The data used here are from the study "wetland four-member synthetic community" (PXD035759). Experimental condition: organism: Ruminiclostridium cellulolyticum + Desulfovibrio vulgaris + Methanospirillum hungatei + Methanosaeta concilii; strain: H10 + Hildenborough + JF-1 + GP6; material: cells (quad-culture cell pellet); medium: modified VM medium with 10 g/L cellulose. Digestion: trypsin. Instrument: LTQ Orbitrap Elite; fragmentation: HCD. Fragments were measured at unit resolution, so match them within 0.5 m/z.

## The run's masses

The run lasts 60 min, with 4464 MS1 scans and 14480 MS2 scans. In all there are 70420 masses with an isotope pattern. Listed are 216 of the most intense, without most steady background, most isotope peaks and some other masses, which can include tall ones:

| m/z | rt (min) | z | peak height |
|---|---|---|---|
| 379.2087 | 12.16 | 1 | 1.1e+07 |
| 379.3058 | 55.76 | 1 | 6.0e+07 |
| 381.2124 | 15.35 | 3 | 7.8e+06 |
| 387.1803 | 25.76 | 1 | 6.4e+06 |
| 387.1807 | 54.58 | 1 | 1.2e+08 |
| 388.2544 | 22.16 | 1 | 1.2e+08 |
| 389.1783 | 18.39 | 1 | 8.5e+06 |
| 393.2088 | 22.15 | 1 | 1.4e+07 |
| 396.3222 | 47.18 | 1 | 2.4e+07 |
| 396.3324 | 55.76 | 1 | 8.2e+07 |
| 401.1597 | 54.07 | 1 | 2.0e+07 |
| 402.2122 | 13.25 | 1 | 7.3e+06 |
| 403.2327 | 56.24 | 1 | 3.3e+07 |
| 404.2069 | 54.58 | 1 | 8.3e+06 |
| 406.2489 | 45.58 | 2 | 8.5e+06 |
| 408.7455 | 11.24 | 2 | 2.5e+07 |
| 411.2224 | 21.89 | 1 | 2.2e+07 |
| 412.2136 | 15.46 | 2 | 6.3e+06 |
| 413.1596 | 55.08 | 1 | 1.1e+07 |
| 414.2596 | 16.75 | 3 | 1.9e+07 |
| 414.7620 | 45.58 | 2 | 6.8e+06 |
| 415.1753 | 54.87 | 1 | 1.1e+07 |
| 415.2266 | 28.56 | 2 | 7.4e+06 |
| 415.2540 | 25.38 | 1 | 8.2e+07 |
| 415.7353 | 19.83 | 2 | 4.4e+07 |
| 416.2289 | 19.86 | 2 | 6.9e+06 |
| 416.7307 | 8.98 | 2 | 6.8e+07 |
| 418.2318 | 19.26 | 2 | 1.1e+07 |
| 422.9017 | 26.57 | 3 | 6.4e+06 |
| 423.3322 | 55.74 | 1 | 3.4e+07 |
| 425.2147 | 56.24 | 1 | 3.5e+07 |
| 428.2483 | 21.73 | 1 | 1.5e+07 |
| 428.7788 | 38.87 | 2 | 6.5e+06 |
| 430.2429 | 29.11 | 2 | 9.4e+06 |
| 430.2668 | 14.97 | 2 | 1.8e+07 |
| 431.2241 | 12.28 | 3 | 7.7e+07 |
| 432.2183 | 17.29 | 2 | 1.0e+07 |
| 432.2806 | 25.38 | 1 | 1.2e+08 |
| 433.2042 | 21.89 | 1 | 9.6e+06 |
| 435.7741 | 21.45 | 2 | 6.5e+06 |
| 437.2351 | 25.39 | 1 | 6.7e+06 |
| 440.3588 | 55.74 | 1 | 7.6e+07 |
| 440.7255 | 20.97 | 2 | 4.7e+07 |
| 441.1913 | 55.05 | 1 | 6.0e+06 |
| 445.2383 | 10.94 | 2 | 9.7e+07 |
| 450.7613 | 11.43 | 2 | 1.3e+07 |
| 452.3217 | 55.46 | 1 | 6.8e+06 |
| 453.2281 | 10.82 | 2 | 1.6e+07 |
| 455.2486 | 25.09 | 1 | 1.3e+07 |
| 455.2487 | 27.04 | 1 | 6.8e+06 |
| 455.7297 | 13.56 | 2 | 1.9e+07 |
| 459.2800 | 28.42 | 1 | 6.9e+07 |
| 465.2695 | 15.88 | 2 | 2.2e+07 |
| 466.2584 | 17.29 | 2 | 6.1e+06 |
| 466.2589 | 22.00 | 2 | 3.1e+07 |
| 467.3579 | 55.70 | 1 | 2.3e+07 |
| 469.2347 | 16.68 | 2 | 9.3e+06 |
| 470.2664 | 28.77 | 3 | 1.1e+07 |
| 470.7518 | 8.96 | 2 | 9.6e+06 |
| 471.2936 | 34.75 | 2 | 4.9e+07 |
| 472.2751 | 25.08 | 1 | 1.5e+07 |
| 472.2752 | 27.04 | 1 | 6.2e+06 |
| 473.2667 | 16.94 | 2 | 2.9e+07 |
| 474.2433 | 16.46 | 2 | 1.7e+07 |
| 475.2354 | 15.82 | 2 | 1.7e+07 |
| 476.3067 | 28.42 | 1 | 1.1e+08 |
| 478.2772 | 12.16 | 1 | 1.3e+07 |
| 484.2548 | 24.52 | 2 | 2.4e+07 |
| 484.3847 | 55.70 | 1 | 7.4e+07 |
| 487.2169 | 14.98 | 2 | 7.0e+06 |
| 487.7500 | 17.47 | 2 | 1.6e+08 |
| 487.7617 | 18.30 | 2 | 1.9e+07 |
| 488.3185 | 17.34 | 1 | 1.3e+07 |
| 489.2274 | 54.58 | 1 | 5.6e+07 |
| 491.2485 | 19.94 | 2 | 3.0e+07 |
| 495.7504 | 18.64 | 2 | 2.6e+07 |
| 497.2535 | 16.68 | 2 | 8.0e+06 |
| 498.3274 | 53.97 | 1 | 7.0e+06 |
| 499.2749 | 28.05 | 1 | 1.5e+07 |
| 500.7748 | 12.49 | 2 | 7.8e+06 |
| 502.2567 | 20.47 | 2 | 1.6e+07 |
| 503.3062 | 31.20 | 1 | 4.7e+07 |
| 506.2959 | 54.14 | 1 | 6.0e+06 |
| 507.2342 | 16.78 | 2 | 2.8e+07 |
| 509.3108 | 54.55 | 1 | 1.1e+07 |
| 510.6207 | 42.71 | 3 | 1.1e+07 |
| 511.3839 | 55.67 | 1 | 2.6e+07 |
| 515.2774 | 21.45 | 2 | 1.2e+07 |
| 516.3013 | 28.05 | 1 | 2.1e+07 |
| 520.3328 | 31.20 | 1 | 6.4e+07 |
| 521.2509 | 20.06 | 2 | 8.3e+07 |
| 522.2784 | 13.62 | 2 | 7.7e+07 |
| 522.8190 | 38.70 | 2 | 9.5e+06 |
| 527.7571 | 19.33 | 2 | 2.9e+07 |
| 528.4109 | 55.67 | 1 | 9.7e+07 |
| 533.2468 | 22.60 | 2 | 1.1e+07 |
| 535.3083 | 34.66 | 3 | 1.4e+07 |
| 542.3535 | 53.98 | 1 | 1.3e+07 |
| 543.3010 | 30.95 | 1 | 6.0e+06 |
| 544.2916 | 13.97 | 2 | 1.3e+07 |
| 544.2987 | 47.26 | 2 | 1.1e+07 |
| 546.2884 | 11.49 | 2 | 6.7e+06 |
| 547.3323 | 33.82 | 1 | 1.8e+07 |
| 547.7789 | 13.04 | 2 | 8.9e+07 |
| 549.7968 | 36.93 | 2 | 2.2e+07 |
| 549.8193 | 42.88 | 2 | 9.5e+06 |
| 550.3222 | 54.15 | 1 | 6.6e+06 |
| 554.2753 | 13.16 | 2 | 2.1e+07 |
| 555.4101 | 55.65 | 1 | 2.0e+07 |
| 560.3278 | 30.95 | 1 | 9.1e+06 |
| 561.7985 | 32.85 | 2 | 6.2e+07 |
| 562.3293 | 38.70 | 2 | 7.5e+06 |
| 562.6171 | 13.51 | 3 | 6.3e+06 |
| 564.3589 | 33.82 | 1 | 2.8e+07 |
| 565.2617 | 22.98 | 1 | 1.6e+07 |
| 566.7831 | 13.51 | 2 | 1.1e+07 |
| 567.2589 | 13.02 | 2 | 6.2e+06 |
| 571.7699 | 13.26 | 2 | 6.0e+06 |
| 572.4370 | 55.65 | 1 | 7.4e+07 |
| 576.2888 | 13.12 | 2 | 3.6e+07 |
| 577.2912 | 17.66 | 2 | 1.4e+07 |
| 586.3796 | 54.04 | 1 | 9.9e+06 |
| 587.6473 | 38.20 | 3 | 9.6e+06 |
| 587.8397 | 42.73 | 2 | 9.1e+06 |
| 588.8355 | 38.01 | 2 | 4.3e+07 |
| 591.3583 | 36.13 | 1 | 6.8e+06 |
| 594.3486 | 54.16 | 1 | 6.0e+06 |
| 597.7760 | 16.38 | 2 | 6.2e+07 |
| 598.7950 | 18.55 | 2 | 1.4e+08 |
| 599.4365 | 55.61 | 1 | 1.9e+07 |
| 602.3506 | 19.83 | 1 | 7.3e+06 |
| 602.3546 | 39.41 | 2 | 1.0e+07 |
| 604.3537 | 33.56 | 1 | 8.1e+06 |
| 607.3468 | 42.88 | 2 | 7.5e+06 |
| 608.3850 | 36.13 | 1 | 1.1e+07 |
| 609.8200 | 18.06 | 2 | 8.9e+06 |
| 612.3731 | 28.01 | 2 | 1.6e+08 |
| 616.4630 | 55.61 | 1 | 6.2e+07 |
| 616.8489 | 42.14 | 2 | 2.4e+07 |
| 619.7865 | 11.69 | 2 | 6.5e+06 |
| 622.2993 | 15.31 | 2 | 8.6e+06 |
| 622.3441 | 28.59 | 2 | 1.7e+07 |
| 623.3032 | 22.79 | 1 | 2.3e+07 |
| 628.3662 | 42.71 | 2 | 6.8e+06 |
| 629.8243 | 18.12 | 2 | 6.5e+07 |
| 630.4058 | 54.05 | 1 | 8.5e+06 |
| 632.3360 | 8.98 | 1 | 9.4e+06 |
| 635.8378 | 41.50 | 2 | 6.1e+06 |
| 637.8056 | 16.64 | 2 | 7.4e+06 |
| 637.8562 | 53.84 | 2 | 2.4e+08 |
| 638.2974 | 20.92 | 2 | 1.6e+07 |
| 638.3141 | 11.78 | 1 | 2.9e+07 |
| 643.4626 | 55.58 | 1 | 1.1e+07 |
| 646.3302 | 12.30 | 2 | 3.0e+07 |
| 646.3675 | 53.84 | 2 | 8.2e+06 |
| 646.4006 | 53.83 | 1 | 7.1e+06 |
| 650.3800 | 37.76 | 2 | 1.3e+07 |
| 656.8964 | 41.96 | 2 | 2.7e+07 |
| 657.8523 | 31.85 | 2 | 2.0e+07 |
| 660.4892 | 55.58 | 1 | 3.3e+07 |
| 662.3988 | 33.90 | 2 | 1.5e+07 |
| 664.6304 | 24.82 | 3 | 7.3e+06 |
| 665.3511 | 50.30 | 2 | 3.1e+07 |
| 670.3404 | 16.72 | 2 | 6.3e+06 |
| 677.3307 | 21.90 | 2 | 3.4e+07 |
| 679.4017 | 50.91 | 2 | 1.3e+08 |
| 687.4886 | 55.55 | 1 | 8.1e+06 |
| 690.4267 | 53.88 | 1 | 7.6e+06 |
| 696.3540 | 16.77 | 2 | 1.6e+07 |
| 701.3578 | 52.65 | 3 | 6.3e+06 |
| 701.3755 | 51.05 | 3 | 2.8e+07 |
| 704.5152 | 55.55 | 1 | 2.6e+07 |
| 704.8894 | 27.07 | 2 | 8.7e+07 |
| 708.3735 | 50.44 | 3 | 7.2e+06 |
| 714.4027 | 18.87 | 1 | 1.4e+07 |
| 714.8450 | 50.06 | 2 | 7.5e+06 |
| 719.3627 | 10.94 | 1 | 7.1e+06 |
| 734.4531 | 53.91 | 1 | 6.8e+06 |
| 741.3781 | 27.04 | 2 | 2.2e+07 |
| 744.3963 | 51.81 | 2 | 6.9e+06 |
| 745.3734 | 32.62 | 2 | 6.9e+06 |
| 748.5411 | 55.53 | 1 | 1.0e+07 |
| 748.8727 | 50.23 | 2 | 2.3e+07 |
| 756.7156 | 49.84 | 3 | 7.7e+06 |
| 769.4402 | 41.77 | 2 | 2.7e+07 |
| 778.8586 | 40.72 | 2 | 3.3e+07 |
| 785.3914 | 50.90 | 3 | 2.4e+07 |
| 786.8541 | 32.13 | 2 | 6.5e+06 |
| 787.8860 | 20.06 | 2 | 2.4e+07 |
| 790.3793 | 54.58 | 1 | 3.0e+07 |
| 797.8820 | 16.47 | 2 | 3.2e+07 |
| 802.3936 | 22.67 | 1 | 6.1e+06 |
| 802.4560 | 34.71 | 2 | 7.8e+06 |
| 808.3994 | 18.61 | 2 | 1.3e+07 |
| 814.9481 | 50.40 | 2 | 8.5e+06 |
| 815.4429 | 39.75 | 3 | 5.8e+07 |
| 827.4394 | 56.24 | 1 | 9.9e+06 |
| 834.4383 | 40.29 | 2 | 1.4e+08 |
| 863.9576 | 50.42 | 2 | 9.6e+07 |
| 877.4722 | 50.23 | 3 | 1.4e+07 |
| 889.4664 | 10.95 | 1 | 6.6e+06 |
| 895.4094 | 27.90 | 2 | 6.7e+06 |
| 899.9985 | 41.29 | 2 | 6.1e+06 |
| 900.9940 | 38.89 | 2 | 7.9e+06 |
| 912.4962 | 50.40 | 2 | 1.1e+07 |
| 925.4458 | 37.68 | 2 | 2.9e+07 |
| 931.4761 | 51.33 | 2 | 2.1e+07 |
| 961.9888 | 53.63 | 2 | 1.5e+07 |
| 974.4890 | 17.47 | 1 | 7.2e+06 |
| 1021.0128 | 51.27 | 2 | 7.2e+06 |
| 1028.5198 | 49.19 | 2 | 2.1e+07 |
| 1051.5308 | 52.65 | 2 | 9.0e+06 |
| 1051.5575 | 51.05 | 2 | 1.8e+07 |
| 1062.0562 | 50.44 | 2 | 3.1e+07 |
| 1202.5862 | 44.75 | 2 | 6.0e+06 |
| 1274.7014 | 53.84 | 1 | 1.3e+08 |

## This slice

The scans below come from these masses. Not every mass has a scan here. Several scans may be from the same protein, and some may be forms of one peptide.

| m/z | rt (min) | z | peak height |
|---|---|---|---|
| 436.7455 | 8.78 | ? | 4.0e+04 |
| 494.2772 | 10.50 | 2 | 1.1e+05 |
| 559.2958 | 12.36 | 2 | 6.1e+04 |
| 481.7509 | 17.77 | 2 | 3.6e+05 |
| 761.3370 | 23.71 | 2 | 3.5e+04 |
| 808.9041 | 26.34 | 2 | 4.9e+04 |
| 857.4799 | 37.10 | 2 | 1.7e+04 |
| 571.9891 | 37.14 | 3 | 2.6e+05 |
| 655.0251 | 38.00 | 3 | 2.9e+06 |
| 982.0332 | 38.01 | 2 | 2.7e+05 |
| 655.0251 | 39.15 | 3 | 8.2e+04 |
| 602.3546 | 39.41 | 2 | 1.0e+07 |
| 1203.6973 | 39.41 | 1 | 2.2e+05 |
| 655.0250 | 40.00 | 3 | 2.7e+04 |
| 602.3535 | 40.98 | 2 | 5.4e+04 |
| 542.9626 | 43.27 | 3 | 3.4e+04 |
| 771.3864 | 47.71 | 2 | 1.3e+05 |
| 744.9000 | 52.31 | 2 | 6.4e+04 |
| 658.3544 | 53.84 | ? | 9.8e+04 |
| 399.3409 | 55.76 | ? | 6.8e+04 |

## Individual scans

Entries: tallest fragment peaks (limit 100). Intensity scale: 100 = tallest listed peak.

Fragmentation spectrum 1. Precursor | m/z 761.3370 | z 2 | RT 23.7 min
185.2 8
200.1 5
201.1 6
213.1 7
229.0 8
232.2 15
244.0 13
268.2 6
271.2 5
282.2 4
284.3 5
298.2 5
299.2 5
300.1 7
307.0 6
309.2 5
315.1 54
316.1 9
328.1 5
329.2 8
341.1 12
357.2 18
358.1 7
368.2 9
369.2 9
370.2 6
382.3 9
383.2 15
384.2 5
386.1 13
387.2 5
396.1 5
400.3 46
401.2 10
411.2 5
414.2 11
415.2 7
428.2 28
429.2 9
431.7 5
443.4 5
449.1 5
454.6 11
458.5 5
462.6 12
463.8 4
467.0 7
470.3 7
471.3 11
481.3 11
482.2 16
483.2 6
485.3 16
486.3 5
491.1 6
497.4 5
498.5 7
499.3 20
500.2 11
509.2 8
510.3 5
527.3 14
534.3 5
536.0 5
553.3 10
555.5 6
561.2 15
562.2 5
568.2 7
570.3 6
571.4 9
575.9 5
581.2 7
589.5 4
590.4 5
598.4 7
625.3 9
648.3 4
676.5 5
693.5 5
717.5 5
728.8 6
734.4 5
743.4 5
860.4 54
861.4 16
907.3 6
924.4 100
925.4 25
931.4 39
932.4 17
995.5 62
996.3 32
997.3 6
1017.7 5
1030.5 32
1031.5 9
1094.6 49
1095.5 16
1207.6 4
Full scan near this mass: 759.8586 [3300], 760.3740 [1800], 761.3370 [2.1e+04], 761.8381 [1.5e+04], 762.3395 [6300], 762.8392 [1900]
Annotation:
924.4: y8
995.5: y9
315.1: b4
1094.6: y10
400.3: a5
996.3: y9 13C
428.2: b5
925.4: y8 13C
499.3: a6
1095.5: y10 13C
232.2: y2
527.3: b6
462.6: y8++
414.2: y7++
625.3: y5
429.2: b5 13C
329.2: y3-H2O
509.2: b6-H2O
598.4: b7
907.3: y8-NH3
200.1: b3
1207.6: y11
Proposed peptide: AGADIVAPSDMM(ox)DGR 50%; AGADIVAPSDM(ox)MDGR 45%
Localization is not certain.

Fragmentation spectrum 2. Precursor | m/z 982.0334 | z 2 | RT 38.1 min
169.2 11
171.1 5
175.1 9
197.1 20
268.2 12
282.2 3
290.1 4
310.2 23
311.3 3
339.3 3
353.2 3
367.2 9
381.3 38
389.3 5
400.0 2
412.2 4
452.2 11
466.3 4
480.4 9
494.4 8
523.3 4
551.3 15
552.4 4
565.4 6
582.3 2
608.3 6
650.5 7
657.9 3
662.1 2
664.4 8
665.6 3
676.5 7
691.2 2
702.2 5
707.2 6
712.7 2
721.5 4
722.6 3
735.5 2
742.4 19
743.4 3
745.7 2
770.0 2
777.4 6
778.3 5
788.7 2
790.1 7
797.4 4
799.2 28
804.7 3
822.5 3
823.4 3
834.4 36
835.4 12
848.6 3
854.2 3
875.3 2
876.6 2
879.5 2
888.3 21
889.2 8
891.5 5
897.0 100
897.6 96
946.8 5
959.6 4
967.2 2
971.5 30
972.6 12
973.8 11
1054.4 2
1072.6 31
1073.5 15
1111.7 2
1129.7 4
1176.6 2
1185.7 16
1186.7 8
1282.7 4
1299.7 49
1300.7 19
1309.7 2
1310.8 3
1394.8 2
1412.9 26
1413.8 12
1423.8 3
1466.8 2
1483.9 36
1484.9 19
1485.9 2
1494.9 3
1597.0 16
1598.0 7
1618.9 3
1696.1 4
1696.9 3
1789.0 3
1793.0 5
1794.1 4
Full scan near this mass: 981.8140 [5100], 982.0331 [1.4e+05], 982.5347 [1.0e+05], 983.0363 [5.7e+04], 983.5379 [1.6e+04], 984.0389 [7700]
Annotation:
897.0: y17++
1299.7: y12
834.4: y8
1483.9: y14
1072.6: y10
971.5: y9
799.2: y15++
1412.9: y13
888.3: y17-H2O++
742.4: y14++
1300.7: y12 13C
1484.9: y14 13C
1597.0: y15
1185.7: y11
551.3: b6
1073.5: y10 13C
972.6: y9 13C
1413.8: y13 13C
268.2: b3
835.4: y8 13C
452.2: a5
175.1: y1
480.4: b5
367.2: b4
664.4: b7
1598.0: y15 13C
650.5: y12++
676.5: y6
707.2: y13++
777.4: y7
171.1: b2
1793.0: y17
389.3: y3
891.5: b9
1794.1: y17 13C
552.4: b6 13C
1129.7: b11
523.3: a6
290.1: y2
1696.1: y16
1282.7: y12-NH3
848.6: y16++
1696.9: y16 13C
339.3: a4
665.6: b7 13C
1789.0: b18
1111.7: b11-H2O
1466.8: y14-NH3
1394.8: y13-H2O
Proposed peptide: AVPVIAINLTHGTGTEVDR 99%

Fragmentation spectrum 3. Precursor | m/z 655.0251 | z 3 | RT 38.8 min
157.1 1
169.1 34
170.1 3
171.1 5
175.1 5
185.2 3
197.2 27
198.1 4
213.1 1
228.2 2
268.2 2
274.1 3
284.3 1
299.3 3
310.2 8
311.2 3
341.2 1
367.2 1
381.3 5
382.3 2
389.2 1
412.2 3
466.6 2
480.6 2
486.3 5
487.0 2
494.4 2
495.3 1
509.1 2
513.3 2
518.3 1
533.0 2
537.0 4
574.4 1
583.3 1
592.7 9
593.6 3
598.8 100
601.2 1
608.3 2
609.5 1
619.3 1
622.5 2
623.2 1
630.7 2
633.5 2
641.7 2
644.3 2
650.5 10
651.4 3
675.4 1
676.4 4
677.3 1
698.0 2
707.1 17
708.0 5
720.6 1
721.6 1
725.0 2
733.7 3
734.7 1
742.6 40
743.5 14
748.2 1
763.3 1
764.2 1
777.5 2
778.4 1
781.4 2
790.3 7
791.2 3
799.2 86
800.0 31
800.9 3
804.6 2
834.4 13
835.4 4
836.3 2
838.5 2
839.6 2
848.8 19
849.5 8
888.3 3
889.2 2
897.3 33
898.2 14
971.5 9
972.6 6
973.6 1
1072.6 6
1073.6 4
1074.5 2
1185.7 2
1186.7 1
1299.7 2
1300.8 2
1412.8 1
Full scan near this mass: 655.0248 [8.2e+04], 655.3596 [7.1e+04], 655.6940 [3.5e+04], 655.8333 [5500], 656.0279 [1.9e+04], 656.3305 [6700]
The same neutral mass as scan 2, in a different charge state. The peaks in common include scan 2's y11, y12, y12++, y13++, y14++, y15++, y16++ and y17++.
Annotation:
598.8: y17+++
799.2: y15++
742.6: y14++
897.3: y17++
848.8: y16++
707.1: y13++
834.4: y8
650.5: y12++
971.5: y9
310.2: y5++
1072.6: y10
972.6: y9 13C
171.1: b2
486.3: y9++
175.1: y1
835.4: y8 13C
537.0: y10++
1073.6: y10 13C
676.4: y6
1299.7: y12
1185.7: y11
777.5: y7
268.2: b3
839.6: y16-H2O++
1300.8: y12 13C
677.3: y6 13C
Proposed peptide: AVPVIAINLTHGTGTEVDR 99%

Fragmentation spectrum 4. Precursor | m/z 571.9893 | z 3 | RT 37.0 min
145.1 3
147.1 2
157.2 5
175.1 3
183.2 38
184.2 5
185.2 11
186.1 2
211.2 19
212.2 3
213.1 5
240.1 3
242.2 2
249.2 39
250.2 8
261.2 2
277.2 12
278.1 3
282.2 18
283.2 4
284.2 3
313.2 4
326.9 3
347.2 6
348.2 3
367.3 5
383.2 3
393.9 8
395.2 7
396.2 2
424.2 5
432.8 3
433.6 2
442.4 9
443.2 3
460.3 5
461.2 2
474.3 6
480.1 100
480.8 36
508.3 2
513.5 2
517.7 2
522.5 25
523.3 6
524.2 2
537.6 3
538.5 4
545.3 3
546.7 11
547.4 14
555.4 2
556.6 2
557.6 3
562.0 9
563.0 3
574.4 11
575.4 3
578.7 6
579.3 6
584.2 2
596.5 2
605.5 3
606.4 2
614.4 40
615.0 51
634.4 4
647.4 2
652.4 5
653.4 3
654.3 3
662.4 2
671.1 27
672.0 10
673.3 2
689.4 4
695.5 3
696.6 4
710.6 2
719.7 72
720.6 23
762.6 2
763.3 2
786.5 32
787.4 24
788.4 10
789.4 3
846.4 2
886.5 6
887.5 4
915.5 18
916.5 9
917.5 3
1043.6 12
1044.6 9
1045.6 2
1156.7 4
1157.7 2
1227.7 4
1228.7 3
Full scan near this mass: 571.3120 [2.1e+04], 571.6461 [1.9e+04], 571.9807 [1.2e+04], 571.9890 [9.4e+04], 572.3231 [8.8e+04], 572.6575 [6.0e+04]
Annotation:
480.1: y13+++
719.7: y13++
614.4: y11++
249.2: a2
786.5: y7
671.1: y12++
522.5: y9++
915.5: y8
277.2: b2
1043.6: y9
574.4: y5
916.5: y8 13C
562.0: b10-H2O++
1044.6: y9 13C
442.4: y4-H2O
393.9: y7++
347.2: y3
460.3: y4
157.2: y1-H2O
689.4: y6
1156.7: y10
1227.7: y11
575.4: y5 13C
1228.7: y11 13C
175.1: y1
1157.7: y10 13C
Proposed peptide: YLPIAIKEPDNLTAR 99%

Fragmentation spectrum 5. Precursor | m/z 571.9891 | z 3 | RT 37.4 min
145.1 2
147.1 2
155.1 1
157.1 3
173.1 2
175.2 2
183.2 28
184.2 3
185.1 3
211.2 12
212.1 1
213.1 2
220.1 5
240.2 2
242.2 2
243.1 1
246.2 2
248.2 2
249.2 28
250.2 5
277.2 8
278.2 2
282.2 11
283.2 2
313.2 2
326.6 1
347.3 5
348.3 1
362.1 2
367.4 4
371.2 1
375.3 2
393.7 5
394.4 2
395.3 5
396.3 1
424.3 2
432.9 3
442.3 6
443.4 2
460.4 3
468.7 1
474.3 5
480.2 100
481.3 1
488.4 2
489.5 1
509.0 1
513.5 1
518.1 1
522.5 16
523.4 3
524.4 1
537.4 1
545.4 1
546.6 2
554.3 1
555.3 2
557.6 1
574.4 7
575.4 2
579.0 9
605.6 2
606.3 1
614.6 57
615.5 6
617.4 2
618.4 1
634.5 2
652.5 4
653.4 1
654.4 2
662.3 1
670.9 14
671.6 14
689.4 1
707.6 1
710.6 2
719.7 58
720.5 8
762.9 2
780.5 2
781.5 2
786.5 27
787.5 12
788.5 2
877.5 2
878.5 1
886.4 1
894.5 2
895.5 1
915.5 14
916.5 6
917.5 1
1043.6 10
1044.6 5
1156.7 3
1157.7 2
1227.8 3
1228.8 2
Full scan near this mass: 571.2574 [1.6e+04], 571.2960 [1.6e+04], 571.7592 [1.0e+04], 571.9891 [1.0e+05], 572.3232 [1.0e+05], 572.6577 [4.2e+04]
The same precursor as scan 4 and at about the same time. Shared peaks include scan 4's y9, y9++, y10, y11, y11++, y12++, y13++ and y13+++.
Annotation:
480.2: y13+++
719.7: y13++
614.6: y11++
249.2: a2
786.5: y7
522.5: y9++
915.5: y8
671.6: b6
670.9: y12++
787.5: y7 13C
1043.6: y9
579.0: y10++
277.2: b2
574.4: y5
442.3: y4-H2O
916.5: y8 13C
1044.6: y9 13C
393.7: y7++
347.3: y3
157.1: y1-H2O
1156.7: y10
460.4: y4
1227.8: y11
246.2: y2
1157.7: y10 13C
575.4: y5 13C
443.4: y4-H2O 13C
1228.8: y11 13C
Proposed peptide: YLPIAIKEPDNLTAR 99%

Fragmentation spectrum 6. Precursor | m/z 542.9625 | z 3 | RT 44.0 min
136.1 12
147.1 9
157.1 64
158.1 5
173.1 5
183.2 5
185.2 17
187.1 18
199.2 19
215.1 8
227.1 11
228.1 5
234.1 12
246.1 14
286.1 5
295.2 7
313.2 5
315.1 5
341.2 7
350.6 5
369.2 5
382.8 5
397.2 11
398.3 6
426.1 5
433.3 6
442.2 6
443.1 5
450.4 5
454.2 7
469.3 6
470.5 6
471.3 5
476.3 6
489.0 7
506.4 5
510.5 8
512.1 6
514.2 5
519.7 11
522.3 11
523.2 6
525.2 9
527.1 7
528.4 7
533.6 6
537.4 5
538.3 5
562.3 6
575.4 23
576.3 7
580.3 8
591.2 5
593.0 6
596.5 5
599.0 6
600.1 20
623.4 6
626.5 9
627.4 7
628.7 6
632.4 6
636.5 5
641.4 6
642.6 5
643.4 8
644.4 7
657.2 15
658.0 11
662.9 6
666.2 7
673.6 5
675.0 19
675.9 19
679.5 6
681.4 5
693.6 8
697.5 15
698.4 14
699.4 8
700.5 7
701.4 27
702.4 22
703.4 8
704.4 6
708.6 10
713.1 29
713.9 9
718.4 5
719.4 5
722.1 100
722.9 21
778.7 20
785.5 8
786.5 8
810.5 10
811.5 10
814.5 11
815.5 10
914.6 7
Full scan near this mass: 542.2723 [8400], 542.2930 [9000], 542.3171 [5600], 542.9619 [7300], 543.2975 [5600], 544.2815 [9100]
Annotation:
722.1: y12++
157.1: a2
713.1: b7 or y12-H2O++
778.7: y13++
600.1: b6 or y10++
199.2: y3++
185.2: b2
697.5: b12++
657.2: y11++
234.1: y2
136.1: imm. Y
397.2: y3
525.2: b5-H2O
147.1: y1
510.5: y4
914.6: y7
623.4: y5
286.1: a3
Proposed peptide: ALEDNGIKYLLYSK 99%

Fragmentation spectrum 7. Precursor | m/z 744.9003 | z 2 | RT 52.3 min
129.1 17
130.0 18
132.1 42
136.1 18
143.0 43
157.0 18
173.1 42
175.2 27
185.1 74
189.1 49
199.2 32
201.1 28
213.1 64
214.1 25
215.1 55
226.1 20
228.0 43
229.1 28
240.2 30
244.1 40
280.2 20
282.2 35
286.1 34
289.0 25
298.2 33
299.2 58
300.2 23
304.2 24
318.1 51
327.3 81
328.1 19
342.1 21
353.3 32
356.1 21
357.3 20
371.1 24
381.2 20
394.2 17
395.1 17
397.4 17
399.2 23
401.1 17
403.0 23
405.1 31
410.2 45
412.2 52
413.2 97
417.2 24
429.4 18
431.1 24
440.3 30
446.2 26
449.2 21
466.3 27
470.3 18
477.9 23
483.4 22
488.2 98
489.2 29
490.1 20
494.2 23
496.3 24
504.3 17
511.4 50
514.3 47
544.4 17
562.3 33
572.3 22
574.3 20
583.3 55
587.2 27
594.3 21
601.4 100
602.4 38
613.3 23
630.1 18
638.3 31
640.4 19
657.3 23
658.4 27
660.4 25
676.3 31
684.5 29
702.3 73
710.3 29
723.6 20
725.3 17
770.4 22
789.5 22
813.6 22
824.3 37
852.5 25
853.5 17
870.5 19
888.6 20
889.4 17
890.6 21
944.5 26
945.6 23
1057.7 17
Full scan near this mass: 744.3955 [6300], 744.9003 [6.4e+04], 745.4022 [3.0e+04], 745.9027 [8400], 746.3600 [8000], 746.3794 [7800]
Annotation:
601.4: y6
327.3: b3
185.1: a2
702.3: y7
213.1: b2
299.2: a3
511.4: b5
189.1: y2
132.1: y1
602.4: y6 13C
440.3: b4
658.4: b6
417.2: y4
304.2: y3
399.2: y4-H2O
770.4: b7-NH3
483.4: a5
888.6: b8
870.5: b8-H2O
640.4: b6-H2O
504.3: y5
Proposed peptide: LVNLAFETPSLDGL 99%

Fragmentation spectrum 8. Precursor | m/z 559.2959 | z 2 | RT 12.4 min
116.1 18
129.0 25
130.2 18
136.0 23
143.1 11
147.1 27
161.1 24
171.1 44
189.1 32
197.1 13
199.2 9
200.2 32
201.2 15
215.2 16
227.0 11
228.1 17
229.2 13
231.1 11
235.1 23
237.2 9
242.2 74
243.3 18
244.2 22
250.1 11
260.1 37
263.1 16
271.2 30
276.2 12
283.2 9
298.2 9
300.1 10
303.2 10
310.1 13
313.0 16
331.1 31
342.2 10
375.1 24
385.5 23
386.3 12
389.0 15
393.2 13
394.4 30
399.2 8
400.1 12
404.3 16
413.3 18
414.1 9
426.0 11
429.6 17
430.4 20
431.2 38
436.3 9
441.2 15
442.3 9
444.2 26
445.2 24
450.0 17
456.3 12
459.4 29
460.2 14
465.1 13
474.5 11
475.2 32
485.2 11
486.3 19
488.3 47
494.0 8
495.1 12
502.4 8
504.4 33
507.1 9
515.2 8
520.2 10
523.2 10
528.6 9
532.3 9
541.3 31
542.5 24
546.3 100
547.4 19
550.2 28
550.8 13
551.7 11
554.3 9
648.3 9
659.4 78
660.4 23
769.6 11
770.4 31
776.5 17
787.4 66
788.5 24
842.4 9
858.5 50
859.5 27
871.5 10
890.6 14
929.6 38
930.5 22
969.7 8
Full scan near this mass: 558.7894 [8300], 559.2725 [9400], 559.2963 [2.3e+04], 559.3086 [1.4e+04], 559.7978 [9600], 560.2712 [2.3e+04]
Annotation:
546.3: y5
659.4: y6
242.2: b3-H2O
787.4: y7
858.5: y8
171.1: b2-H2O
929.6: y9
260.1: b3
475.2: y4
189.1: b2
331.1: b4
394.4: y7++
147.1: y1
859.5: y8 13C
788.5: y7 13C
161.1: a2
660.4: y6 13C
930.5: y9 13C
547.4: y5 13C
404.3: y3
441.2: b5-H2O
276.2: y2
386.3: y3-H2O
303.2: a4
842.4: b9
554.3: b6-H2O
Proposed peptide: STAAQIAAQEK 99%

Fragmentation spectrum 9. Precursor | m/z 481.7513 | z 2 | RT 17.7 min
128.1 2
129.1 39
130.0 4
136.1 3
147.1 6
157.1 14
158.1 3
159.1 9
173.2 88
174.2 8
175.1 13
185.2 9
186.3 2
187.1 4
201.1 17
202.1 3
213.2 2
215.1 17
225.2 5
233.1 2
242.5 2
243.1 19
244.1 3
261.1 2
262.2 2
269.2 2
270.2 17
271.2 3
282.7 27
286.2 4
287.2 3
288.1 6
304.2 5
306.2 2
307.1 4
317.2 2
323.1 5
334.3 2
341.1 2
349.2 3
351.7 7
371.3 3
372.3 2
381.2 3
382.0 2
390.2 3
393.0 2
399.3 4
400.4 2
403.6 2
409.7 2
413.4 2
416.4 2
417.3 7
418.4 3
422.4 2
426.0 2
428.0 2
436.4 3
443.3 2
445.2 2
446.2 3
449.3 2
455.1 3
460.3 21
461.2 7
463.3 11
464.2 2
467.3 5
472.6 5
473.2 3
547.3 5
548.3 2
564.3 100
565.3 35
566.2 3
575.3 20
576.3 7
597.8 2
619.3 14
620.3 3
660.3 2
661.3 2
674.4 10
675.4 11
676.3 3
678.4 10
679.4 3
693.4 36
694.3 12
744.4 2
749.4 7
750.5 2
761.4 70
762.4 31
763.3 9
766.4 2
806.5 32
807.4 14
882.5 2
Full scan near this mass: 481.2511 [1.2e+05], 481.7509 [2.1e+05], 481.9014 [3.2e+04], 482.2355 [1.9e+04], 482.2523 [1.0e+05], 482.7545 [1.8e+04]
Annotation:
564.3: y4
129.1: a2
693.4: y5
565.3: y4 13C
806.5: y6
282.7: y4++
270.2: b3
807.4: y6 13C
157.1: b2
175.1: y1
694.3: y5 13C
675.4: y5-H2O
467.3: y3
304.2: y2
547.3: y4-NH3
399.3: b4
286.2: y2-H2O
136.1: imm. Y
381.2: b4-H2O
548.3: y4-NH3 13C
Proposed peptide: GVIEPYER 95%

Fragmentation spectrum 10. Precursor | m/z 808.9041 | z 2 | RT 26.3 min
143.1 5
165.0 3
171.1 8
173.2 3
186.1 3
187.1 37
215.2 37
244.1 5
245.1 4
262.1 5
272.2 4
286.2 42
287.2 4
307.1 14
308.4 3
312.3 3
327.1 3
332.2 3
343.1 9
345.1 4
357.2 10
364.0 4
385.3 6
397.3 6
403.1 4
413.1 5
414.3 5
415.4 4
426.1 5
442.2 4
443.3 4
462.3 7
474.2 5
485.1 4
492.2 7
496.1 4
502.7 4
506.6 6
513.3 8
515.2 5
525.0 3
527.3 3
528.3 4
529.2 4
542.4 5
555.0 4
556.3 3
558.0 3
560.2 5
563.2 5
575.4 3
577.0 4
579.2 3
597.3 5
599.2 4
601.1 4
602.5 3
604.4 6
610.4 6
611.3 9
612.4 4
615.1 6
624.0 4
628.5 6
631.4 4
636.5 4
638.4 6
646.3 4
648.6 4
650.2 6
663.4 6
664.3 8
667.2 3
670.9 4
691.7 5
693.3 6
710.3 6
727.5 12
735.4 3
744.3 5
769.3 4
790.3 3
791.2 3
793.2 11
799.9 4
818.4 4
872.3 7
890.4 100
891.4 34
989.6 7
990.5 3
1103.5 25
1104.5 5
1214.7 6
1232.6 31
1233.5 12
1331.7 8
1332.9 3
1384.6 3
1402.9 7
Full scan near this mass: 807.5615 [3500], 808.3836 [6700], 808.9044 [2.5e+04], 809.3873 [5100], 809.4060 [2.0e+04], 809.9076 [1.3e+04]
Annotation:
890.4: y8
286.2: b3
215.2: b2
187.1: a2
891.4: y8 13C
1232.6: y11
1103.5: y10
1233.5: y11 13C
727.5: b7
357.2: a4
611.3: b6-NH3
1331.7: y12
664.3: y6
872.3: y8-H2O
492.2: y4
710.3: b7-NH3
610.4: b6-H2O
385.3: b4
628.5: b6
1104.5: y10 13C
563.2: y5
345.1: y3-H2O
646.3: y6-H2O
612.4: b6-NH3 13C
1332.9: y12 13C
1384.6: y13-H2O
Proposed peptide: TLAVENVPETAESEK 99%

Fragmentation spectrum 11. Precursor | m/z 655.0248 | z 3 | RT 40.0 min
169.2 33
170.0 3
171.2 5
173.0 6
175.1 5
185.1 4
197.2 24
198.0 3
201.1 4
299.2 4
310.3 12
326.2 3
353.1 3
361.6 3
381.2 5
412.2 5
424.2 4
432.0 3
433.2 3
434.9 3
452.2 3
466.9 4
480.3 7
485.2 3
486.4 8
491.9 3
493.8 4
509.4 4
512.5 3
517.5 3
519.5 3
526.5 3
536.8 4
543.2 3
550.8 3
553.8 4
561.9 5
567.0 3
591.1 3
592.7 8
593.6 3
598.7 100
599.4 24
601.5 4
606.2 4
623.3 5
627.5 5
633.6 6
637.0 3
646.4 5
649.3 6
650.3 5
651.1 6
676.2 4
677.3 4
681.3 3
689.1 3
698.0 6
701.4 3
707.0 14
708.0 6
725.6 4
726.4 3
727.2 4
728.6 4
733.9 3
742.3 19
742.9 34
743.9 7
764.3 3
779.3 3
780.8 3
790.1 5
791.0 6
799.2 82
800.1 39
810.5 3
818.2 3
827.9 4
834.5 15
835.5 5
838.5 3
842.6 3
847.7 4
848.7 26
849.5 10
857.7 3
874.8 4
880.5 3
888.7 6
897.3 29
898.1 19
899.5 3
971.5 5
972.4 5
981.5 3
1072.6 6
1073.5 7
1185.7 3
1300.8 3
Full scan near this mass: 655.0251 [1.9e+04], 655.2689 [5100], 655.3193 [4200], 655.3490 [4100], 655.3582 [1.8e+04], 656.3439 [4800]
The same neutral mass as scan 2, in a different charge state, but 2 min later. Shared peaks include scan 2's y9, y10, y11, y13++, y14++, y15++, y16++ and y17++.
Annotation:
598.7: y17+++
799.2: y15++
897.3: y17++
848.7: y16++
742.3: y14++
834.5: y8
707.0: y13++
310.3: y5++
486.4: y9++
480.3: b5
1072.6: y10
835.5: y8 13C
971.5: y9
171.2: b2
175.1: y1
676.2: y6
1185.7: y11
Proposed peptide: AVPVIAINLTHGTGTEVDR 99%

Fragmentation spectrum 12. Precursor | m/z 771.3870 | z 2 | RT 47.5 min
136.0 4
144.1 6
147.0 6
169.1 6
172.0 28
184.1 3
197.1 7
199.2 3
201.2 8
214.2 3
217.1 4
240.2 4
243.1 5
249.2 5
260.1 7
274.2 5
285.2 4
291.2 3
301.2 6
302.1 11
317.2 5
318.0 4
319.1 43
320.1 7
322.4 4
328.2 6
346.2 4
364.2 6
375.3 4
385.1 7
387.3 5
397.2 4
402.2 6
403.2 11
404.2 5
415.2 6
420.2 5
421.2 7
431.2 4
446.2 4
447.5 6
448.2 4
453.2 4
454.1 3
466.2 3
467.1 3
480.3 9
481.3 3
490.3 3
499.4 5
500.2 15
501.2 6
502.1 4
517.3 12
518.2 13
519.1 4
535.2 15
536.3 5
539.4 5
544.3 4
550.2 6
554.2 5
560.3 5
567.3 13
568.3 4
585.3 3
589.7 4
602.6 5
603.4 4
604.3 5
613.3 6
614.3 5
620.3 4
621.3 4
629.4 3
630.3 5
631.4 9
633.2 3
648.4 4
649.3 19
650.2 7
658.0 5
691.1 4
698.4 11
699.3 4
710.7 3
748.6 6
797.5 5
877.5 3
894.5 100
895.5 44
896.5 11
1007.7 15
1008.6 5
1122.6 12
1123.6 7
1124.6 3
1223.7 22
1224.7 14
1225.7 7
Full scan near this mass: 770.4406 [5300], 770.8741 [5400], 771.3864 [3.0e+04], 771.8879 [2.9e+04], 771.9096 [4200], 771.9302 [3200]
Annotation:
894.5: y8
895.5: y8 13C
319.1: b3
172.0: b2
1223.7: y11
535.2: b5
1007.7: y9
1224.7: y11 13C
567.3: y5
518.2: b5-NH3
517.3: b5-H2O
1122.6: y10
698.4: y6
302.1: b3-NH3
403.2: b4-NH3
631.4: b6-NH3
480.3: y4
1123.6: y10 13C
144.1: a2
147.0: y1
301.2: b3-H2O
402.2: b4-H2O
420.2: b4
317.2: y3
536.3: b5 13C
630.3: b6-H2O
797.5: y7
1008.6: y9 13C
699.3: y6 13C
620.3: a6
519.1: b5-NH3 13C
568.3: y5 13C
136.0: imm. Y
648.4: b6
481.3: y4 13C
291.2: a3
Proposed peptide: NGFTDIPVMSYAVK 99%

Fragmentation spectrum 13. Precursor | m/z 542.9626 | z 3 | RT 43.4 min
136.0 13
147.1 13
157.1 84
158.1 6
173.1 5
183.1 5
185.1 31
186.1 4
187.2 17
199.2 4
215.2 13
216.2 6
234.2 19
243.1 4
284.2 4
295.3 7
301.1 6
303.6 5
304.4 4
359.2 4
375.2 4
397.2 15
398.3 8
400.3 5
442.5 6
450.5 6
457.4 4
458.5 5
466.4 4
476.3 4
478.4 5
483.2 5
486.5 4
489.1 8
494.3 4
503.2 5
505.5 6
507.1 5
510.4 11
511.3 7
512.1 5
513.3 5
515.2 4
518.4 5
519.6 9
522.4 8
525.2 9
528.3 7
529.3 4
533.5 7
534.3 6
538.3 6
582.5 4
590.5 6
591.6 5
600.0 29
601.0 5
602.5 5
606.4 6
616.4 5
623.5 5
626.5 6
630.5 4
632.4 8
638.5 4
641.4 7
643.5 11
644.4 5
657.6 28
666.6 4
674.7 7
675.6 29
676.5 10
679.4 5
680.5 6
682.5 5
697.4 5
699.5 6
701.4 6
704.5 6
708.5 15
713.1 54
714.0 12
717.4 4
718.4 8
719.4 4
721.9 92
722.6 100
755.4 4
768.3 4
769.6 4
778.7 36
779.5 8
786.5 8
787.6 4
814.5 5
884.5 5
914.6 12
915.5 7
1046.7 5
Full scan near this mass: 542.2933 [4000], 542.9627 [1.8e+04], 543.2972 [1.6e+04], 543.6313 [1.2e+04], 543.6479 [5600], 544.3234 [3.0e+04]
The same precursor as scan 6. Recurring here: scan 6's y2, y3, y4, y5, y7, y11++, y12++ and y13++.
Annotation:
721.9: y12++
157.1: a2
713.1: b7 or y12-H2O++
778.7: y13++
185.1: b2
600.0: y10++
657.6: y11++
234.2: y2
397.2: y3
136.0: imm. Y
215.2: b4++
147.1: y1
914.6: y7
510.4: y4
519.6: y13+++
525.2: b5-H2O
786.5: y6
915.5: y7 13C
623.5: y5
787.6: y6 13C
Proposed peptide: ALEDNGIKYLLYSK 99%

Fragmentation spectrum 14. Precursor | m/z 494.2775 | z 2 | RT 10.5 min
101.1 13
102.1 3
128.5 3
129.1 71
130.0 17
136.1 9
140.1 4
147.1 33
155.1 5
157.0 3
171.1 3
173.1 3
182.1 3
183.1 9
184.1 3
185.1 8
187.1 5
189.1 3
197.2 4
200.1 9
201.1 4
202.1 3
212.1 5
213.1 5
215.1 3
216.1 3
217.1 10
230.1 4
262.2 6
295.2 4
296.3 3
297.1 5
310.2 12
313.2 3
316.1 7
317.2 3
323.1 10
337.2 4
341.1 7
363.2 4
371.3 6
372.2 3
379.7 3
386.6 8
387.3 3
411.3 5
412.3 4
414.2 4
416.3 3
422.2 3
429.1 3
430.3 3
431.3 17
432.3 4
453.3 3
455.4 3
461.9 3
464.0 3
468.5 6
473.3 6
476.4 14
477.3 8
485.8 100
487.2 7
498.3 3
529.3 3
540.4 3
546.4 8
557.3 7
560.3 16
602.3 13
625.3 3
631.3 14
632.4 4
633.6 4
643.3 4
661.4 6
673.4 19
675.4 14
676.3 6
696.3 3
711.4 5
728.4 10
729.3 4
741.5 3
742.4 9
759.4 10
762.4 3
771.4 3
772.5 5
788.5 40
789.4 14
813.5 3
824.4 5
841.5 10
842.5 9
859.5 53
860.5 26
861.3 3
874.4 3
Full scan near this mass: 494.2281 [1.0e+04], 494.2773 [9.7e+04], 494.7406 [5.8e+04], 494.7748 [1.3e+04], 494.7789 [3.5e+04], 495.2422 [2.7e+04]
Annotation:
129.1: y1-H2O
859.5: y8
788.5: y7
147.1: y1
860.5: y8 13C
431.3: y4
789.4: y7 13C
675.4: y6
101.1: a1
841.5: b8
728.4: b7
183.1: b2-NH3
200.1: b2
546.4: y5
557.3: b5
676.3: y6 13C
824.4: b8-NH3
711.4: b7-NH3
295.2: b3-H2O
729.3: b7 13C
432.3: y4 13C
313.2: b3
182.1: b2-H2O
771.4: y7-NH3
Proposed peptide: KALEDNGIK 99%

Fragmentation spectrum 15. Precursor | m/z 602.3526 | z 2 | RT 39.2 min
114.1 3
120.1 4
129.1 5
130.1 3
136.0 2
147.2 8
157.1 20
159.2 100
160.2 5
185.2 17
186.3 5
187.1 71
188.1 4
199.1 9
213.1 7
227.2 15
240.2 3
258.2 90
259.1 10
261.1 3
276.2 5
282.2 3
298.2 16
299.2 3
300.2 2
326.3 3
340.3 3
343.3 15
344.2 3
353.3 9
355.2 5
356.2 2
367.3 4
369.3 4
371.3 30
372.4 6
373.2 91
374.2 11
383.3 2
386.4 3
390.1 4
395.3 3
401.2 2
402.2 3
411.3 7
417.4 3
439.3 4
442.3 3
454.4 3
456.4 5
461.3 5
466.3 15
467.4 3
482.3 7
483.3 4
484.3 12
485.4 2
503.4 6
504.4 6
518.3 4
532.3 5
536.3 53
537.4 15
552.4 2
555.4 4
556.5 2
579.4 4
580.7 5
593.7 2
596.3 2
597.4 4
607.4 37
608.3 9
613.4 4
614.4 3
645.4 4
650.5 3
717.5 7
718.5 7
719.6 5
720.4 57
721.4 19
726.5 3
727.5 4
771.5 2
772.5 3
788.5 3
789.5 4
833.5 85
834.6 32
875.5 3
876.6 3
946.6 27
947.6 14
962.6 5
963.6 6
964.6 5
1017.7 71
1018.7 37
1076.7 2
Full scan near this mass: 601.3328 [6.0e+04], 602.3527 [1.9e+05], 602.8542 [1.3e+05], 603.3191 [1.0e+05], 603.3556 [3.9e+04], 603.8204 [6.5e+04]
Annotation:
159.2: a2
373.2: y3
258.2: b3
833.5: y7
1017.7: y9
187.1: b2
720.4: y6
536.3: y4
607.4: y5
1018.7: y9 13C
834.6: y7 13C
371.3: b4
946.6: y8
721.4: y6 13C
343.3: a4
466.3: b5-H2O
537.4: y4 13C
947.6: y8 13C
484.3: b5
374.2: y3 13C
608.3: y5 13C
353.3: b4-H2O
147.2: y1
372.4: b4 13C
355.2: y3-H2O
276.2: y2
456.4: a5
129.1: y1-H2O
579.4: b6-H2O
518.3: y4-H2O
597.4: b6
240.2: b3-H2O
650.5: b7-H2O
467.4: b5-H2O 13C
136.0: imm. Y
485.4: b5 13C
Proposed peptide: SVAILLAYPEK 99%

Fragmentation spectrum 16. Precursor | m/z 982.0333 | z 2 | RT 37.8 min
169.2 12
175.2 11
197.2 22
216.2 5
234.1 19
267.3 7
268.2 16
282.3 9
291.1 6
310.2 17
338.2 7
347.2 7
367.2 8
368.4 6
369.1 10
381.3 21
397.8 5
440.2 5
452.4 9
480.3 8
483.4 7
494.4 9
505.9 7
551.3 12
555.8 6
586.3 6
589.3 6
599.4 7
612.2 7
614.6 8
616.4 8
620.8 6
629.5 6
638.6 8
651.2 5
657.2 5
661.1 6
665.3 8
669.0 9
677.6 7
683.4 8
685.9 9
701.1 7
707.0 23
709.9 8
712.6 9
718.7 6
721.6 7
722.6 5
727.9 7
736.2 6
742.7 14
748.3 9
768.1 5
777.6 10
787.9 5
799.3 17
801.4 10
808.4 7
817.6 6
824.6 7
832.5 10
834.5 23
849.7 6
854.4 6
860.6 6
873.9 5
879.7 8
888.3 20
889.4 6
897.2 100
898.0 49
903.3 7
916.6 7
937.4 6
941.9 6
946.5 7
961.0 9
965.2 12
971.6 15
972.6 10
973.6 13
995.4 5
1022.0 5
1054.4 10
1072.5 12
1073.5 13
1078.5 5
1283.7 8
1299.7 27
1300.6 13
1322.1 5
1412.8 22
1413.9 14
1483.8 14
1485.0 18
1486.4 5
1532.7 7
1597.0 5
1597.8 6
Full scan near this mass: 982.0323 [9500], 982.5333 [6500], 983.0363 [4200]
The same precursor as scan 2 and at about the same time. The peaks in common include that scan's y12, y13, y13++, y14, y14++, y15, y15++ and y17++.
Annotation:
897.2: y17++
1299.7: y12
707.0: y13++
834.5: y8
1412.8: y13
888.3: y17-H2O++
799.3: y15++
268.2: b3
971.6: y9
1413.9: y13 13C
742.7: y14++
1483.8: y14
1300.6: y12 13C
1072.5: y10
551.3: b6
175.2: y1
777.6: y7
972.6: y9 13C
452.4: a5
480.3: b5
367.2: b4
946.5: y18++
1597.8: y15 13C
1597.0: y15
Proposed peptide: AVPVIAINLTHGTGTEVDR 99%

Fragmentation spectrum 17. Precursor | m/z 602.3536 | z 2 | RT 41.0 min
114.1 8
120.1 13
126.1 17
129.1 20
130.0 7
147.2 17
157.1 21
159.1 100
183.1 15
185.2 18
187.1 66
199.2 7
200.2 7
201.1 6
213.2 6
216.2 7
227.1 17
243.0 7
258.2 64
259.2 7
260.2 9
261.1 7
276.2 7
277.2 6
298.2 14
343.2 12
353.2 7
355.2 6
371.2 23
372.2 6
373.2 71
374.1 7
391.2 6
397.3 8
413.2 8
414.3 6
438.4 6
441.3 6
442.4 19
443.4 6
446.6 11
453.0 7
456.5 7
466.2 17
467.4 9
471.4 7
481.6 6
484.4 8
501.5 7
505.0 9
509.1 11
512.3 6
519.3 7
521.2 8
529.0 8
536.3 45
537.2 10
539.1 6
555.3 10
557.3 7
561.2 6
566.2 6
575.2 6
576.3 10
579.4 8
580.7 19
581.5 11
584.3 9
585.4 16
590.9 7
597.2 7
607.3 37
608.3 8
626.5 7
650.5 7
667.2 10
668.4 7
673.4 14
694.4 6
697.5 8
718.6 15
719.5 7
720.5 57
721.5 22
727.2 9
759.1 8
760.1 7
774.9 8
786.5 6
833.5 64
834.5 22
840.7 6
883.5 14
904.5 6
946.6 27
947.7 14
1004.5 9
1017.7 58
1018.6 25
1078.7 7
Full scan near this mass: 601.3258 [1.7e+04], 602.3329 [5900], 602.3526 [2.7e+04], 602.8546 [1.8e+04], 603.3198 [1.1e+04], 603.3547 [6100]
Same precursor as scan 15, but 2 min later. Shared peaks include scan 15's y2, y3, y4, y5, y6, y7, y8 and y9.
Annotation:
159.1: a2
373.2: y3
187.1: b2
833.5: y7
258.2: b3
1017.7: y9
720.5: y6
536.3: y4
607.3: y5
946.6: y8
1018.6: y9 13C
371.2: b4
834.5: y7 13C
721.5: y6 13C
129.1: y1-H2O
147.2: y1
947.7: y8 13C
343.2: a4
537.2: y4 13C
484.4: b5
579.4: b6-H2O
608.3: y5 13C
650.5: b7-H2O
276.2: y2
519.3: y4-NH3
353.2: b4-H2O
374.1: y3 13C
668.4: b7
372.2: b4 13C
355.2: y3-H2O
Proposed peptide: SVAILLAYPEK 99%

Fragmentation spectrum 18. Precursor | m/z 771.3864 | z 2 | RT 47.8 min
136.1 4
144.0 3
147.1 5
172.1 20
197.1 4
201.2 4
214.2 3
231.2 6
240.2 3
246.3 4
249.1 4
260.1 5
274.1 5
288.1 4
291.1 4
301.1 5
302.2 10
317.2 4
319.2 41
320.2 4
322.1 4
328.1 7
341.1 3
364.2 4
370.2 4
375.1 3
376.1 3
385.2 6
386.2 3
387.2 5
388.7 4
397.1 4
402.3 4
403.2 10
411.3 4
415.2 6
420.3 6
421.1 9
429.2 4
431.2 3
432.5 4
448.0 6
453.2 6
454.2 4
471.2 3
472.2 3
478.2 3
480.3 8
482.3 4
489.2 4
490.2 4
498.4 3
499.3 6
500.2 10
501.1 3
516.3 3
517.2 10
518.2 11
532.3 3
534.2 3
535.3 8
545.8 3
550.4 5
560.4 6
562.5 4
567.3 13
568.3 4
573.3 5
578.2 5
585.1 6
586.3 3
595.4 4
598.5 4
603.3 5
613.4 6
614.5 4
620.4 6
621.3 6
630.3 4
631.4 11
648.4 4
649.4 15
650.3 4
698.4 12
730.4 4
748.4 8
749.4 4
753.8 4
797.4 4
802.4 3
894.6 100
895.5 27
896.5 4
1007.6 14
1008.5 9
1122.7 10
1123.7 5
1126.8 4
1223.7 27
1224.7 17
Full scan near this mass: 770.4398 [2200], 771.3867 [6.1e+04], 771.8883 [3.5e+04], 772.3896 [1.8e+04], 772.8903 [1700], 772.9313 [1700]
Same precursor as scan 12 and at about the same time. Shared peaks include scan 12's y4, y5, y6, y7, y8, y9, y10 and y11.
Annotation:
894.6: y8
319.2: b3
1223.7: y11
895.5: y8 13C
172.1: b2
1224.7: y11 13C
1007.6: y9
567.3: y5
698.4: y6
518.2: b5-NH3
631.4: b6-NH3
1122.7: y10
403.2: b4-NH3
302.2: b3-NH3
517.2: b5-H2O
1008.5: y9 13C
480.3: y4
535.3: b5
420.3: b4
620.4: a6
301.1: b3-H2O
147.1: y1
1123.7: y10 13C
648.4: b6
630.3: b6-H2O
246.3: y2
797.4: y7
402.3: b4-H2O
317.2: y3
568.3: y5 13C
136.1: imm. Y
291.1: a3
144.0: a2
Proposed peptide: NGFTDIPVMSYAVK 99%

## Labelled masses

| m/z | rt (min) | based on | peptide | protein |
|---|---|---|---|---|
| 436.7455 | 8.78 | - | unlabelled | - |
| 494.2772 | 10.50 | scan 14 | KALEDNGIK | Iron-containing alcohol dehydrogenase (B8I8N3) |
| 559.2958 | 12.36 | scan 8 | STAAQIAAQEK | Basic membrane lipoprotein (B8I1G2) |
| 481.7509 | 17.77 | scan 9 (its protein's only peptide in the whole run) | GVIEPYER | [acyl-carrier-protein] S-malonyltransferase (B8I977) (rests on one peptide) |
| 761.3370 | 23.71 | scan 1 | AGADIVAPSDMM(ox)DGR (site uncertain) | Delta-aminolevulinic acid dehydratase (B8I0R0) |
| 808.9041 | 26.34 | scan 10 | TLAVENVPETAESEK | Basic membrane lipoprotein (B8I1G2) |
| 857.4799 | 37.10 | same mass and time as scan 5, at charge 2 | YLPIAIKEPDNLTAR | Iron-containing alcohol dehydrogenase (B8I8N3) |
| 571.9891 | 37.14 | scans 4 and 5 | YLPIAIKEPDNLTAR | Iron-containing alcohol dehydrogenase (B8I8N3) |
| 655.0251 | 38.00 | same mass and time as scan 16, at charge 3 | AVPVIAINLTHGTGTEVDR | Iron-containing alcohol dehydrogenase (B8I8N3) |
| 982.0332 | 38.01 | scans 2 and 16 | AVPVIAINLTHGTGTEVDR | Iron-containing alcohol dehydrogenase (B8I8N3) |
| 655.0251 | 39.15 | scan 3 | AVPVIAINLTHGTGTEVDR | Iron-containing alcohol dehydrogenase (B8I8N3) |
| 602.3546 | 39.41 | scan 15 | SVAILLAYPEK | Iron-containing alcohol dehydrogenase (B8I8N3) |
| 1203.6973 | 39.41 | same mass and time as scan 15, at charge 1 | SVAILLAYPEK | Iron-containing alcohol dehydrogenase (B8I8N3) |
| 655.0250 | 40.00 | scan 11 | AVPVIAINLTHGTGTEVDR | Iron-containing alcohol dehydrogenase (B8I8N3) |
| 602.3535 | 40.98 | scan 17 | SVAILLAYPEK | Iron-containing alcohol dehydrogenase (B8I8N3) |
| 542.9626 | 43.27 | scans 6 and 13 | ALEDNGIKYLLYSK | Iron-containing alcohol dehydrogenase (B8I8N3) |
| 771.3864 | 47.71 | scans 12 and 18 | NGFTDIPVMSYAVK | Delta-aminolevulinic acid dehydratase (B8I0R0) |
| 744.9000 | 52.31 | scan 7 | LVNLAFETPSLDGL | Iron-containing alcohol dehydrogenase (B8I8N3) |
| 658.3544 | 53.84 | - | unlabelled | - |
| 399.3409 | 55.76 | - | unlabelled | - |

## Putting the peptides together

- Scans 1, 12 and 18: 2 peptides of Delta-aminolevulinic acid dehydratase (Ccel_1279, B8I0R0). These scans cover residues 154-168 and 179-192 of its 325 residues.
- Scans 2, 3, 4, 5, 6, 7, 11, 13, 14, 15, 16 and 17: 6 peptides of Iron-containing alcohol dehydrogenase (Ccel_0894, B8I8N3). These scans cover residues 65-79, 118-128, 143-161, 239-253 and 365-378 of its 399 residues.
- Scans 8 and 10: 2 peptides of Basic membrane lipoprotein (Ccel_1406, B8I1G2). These scans cover residues 91-105 and 247-257 of its 386 residues.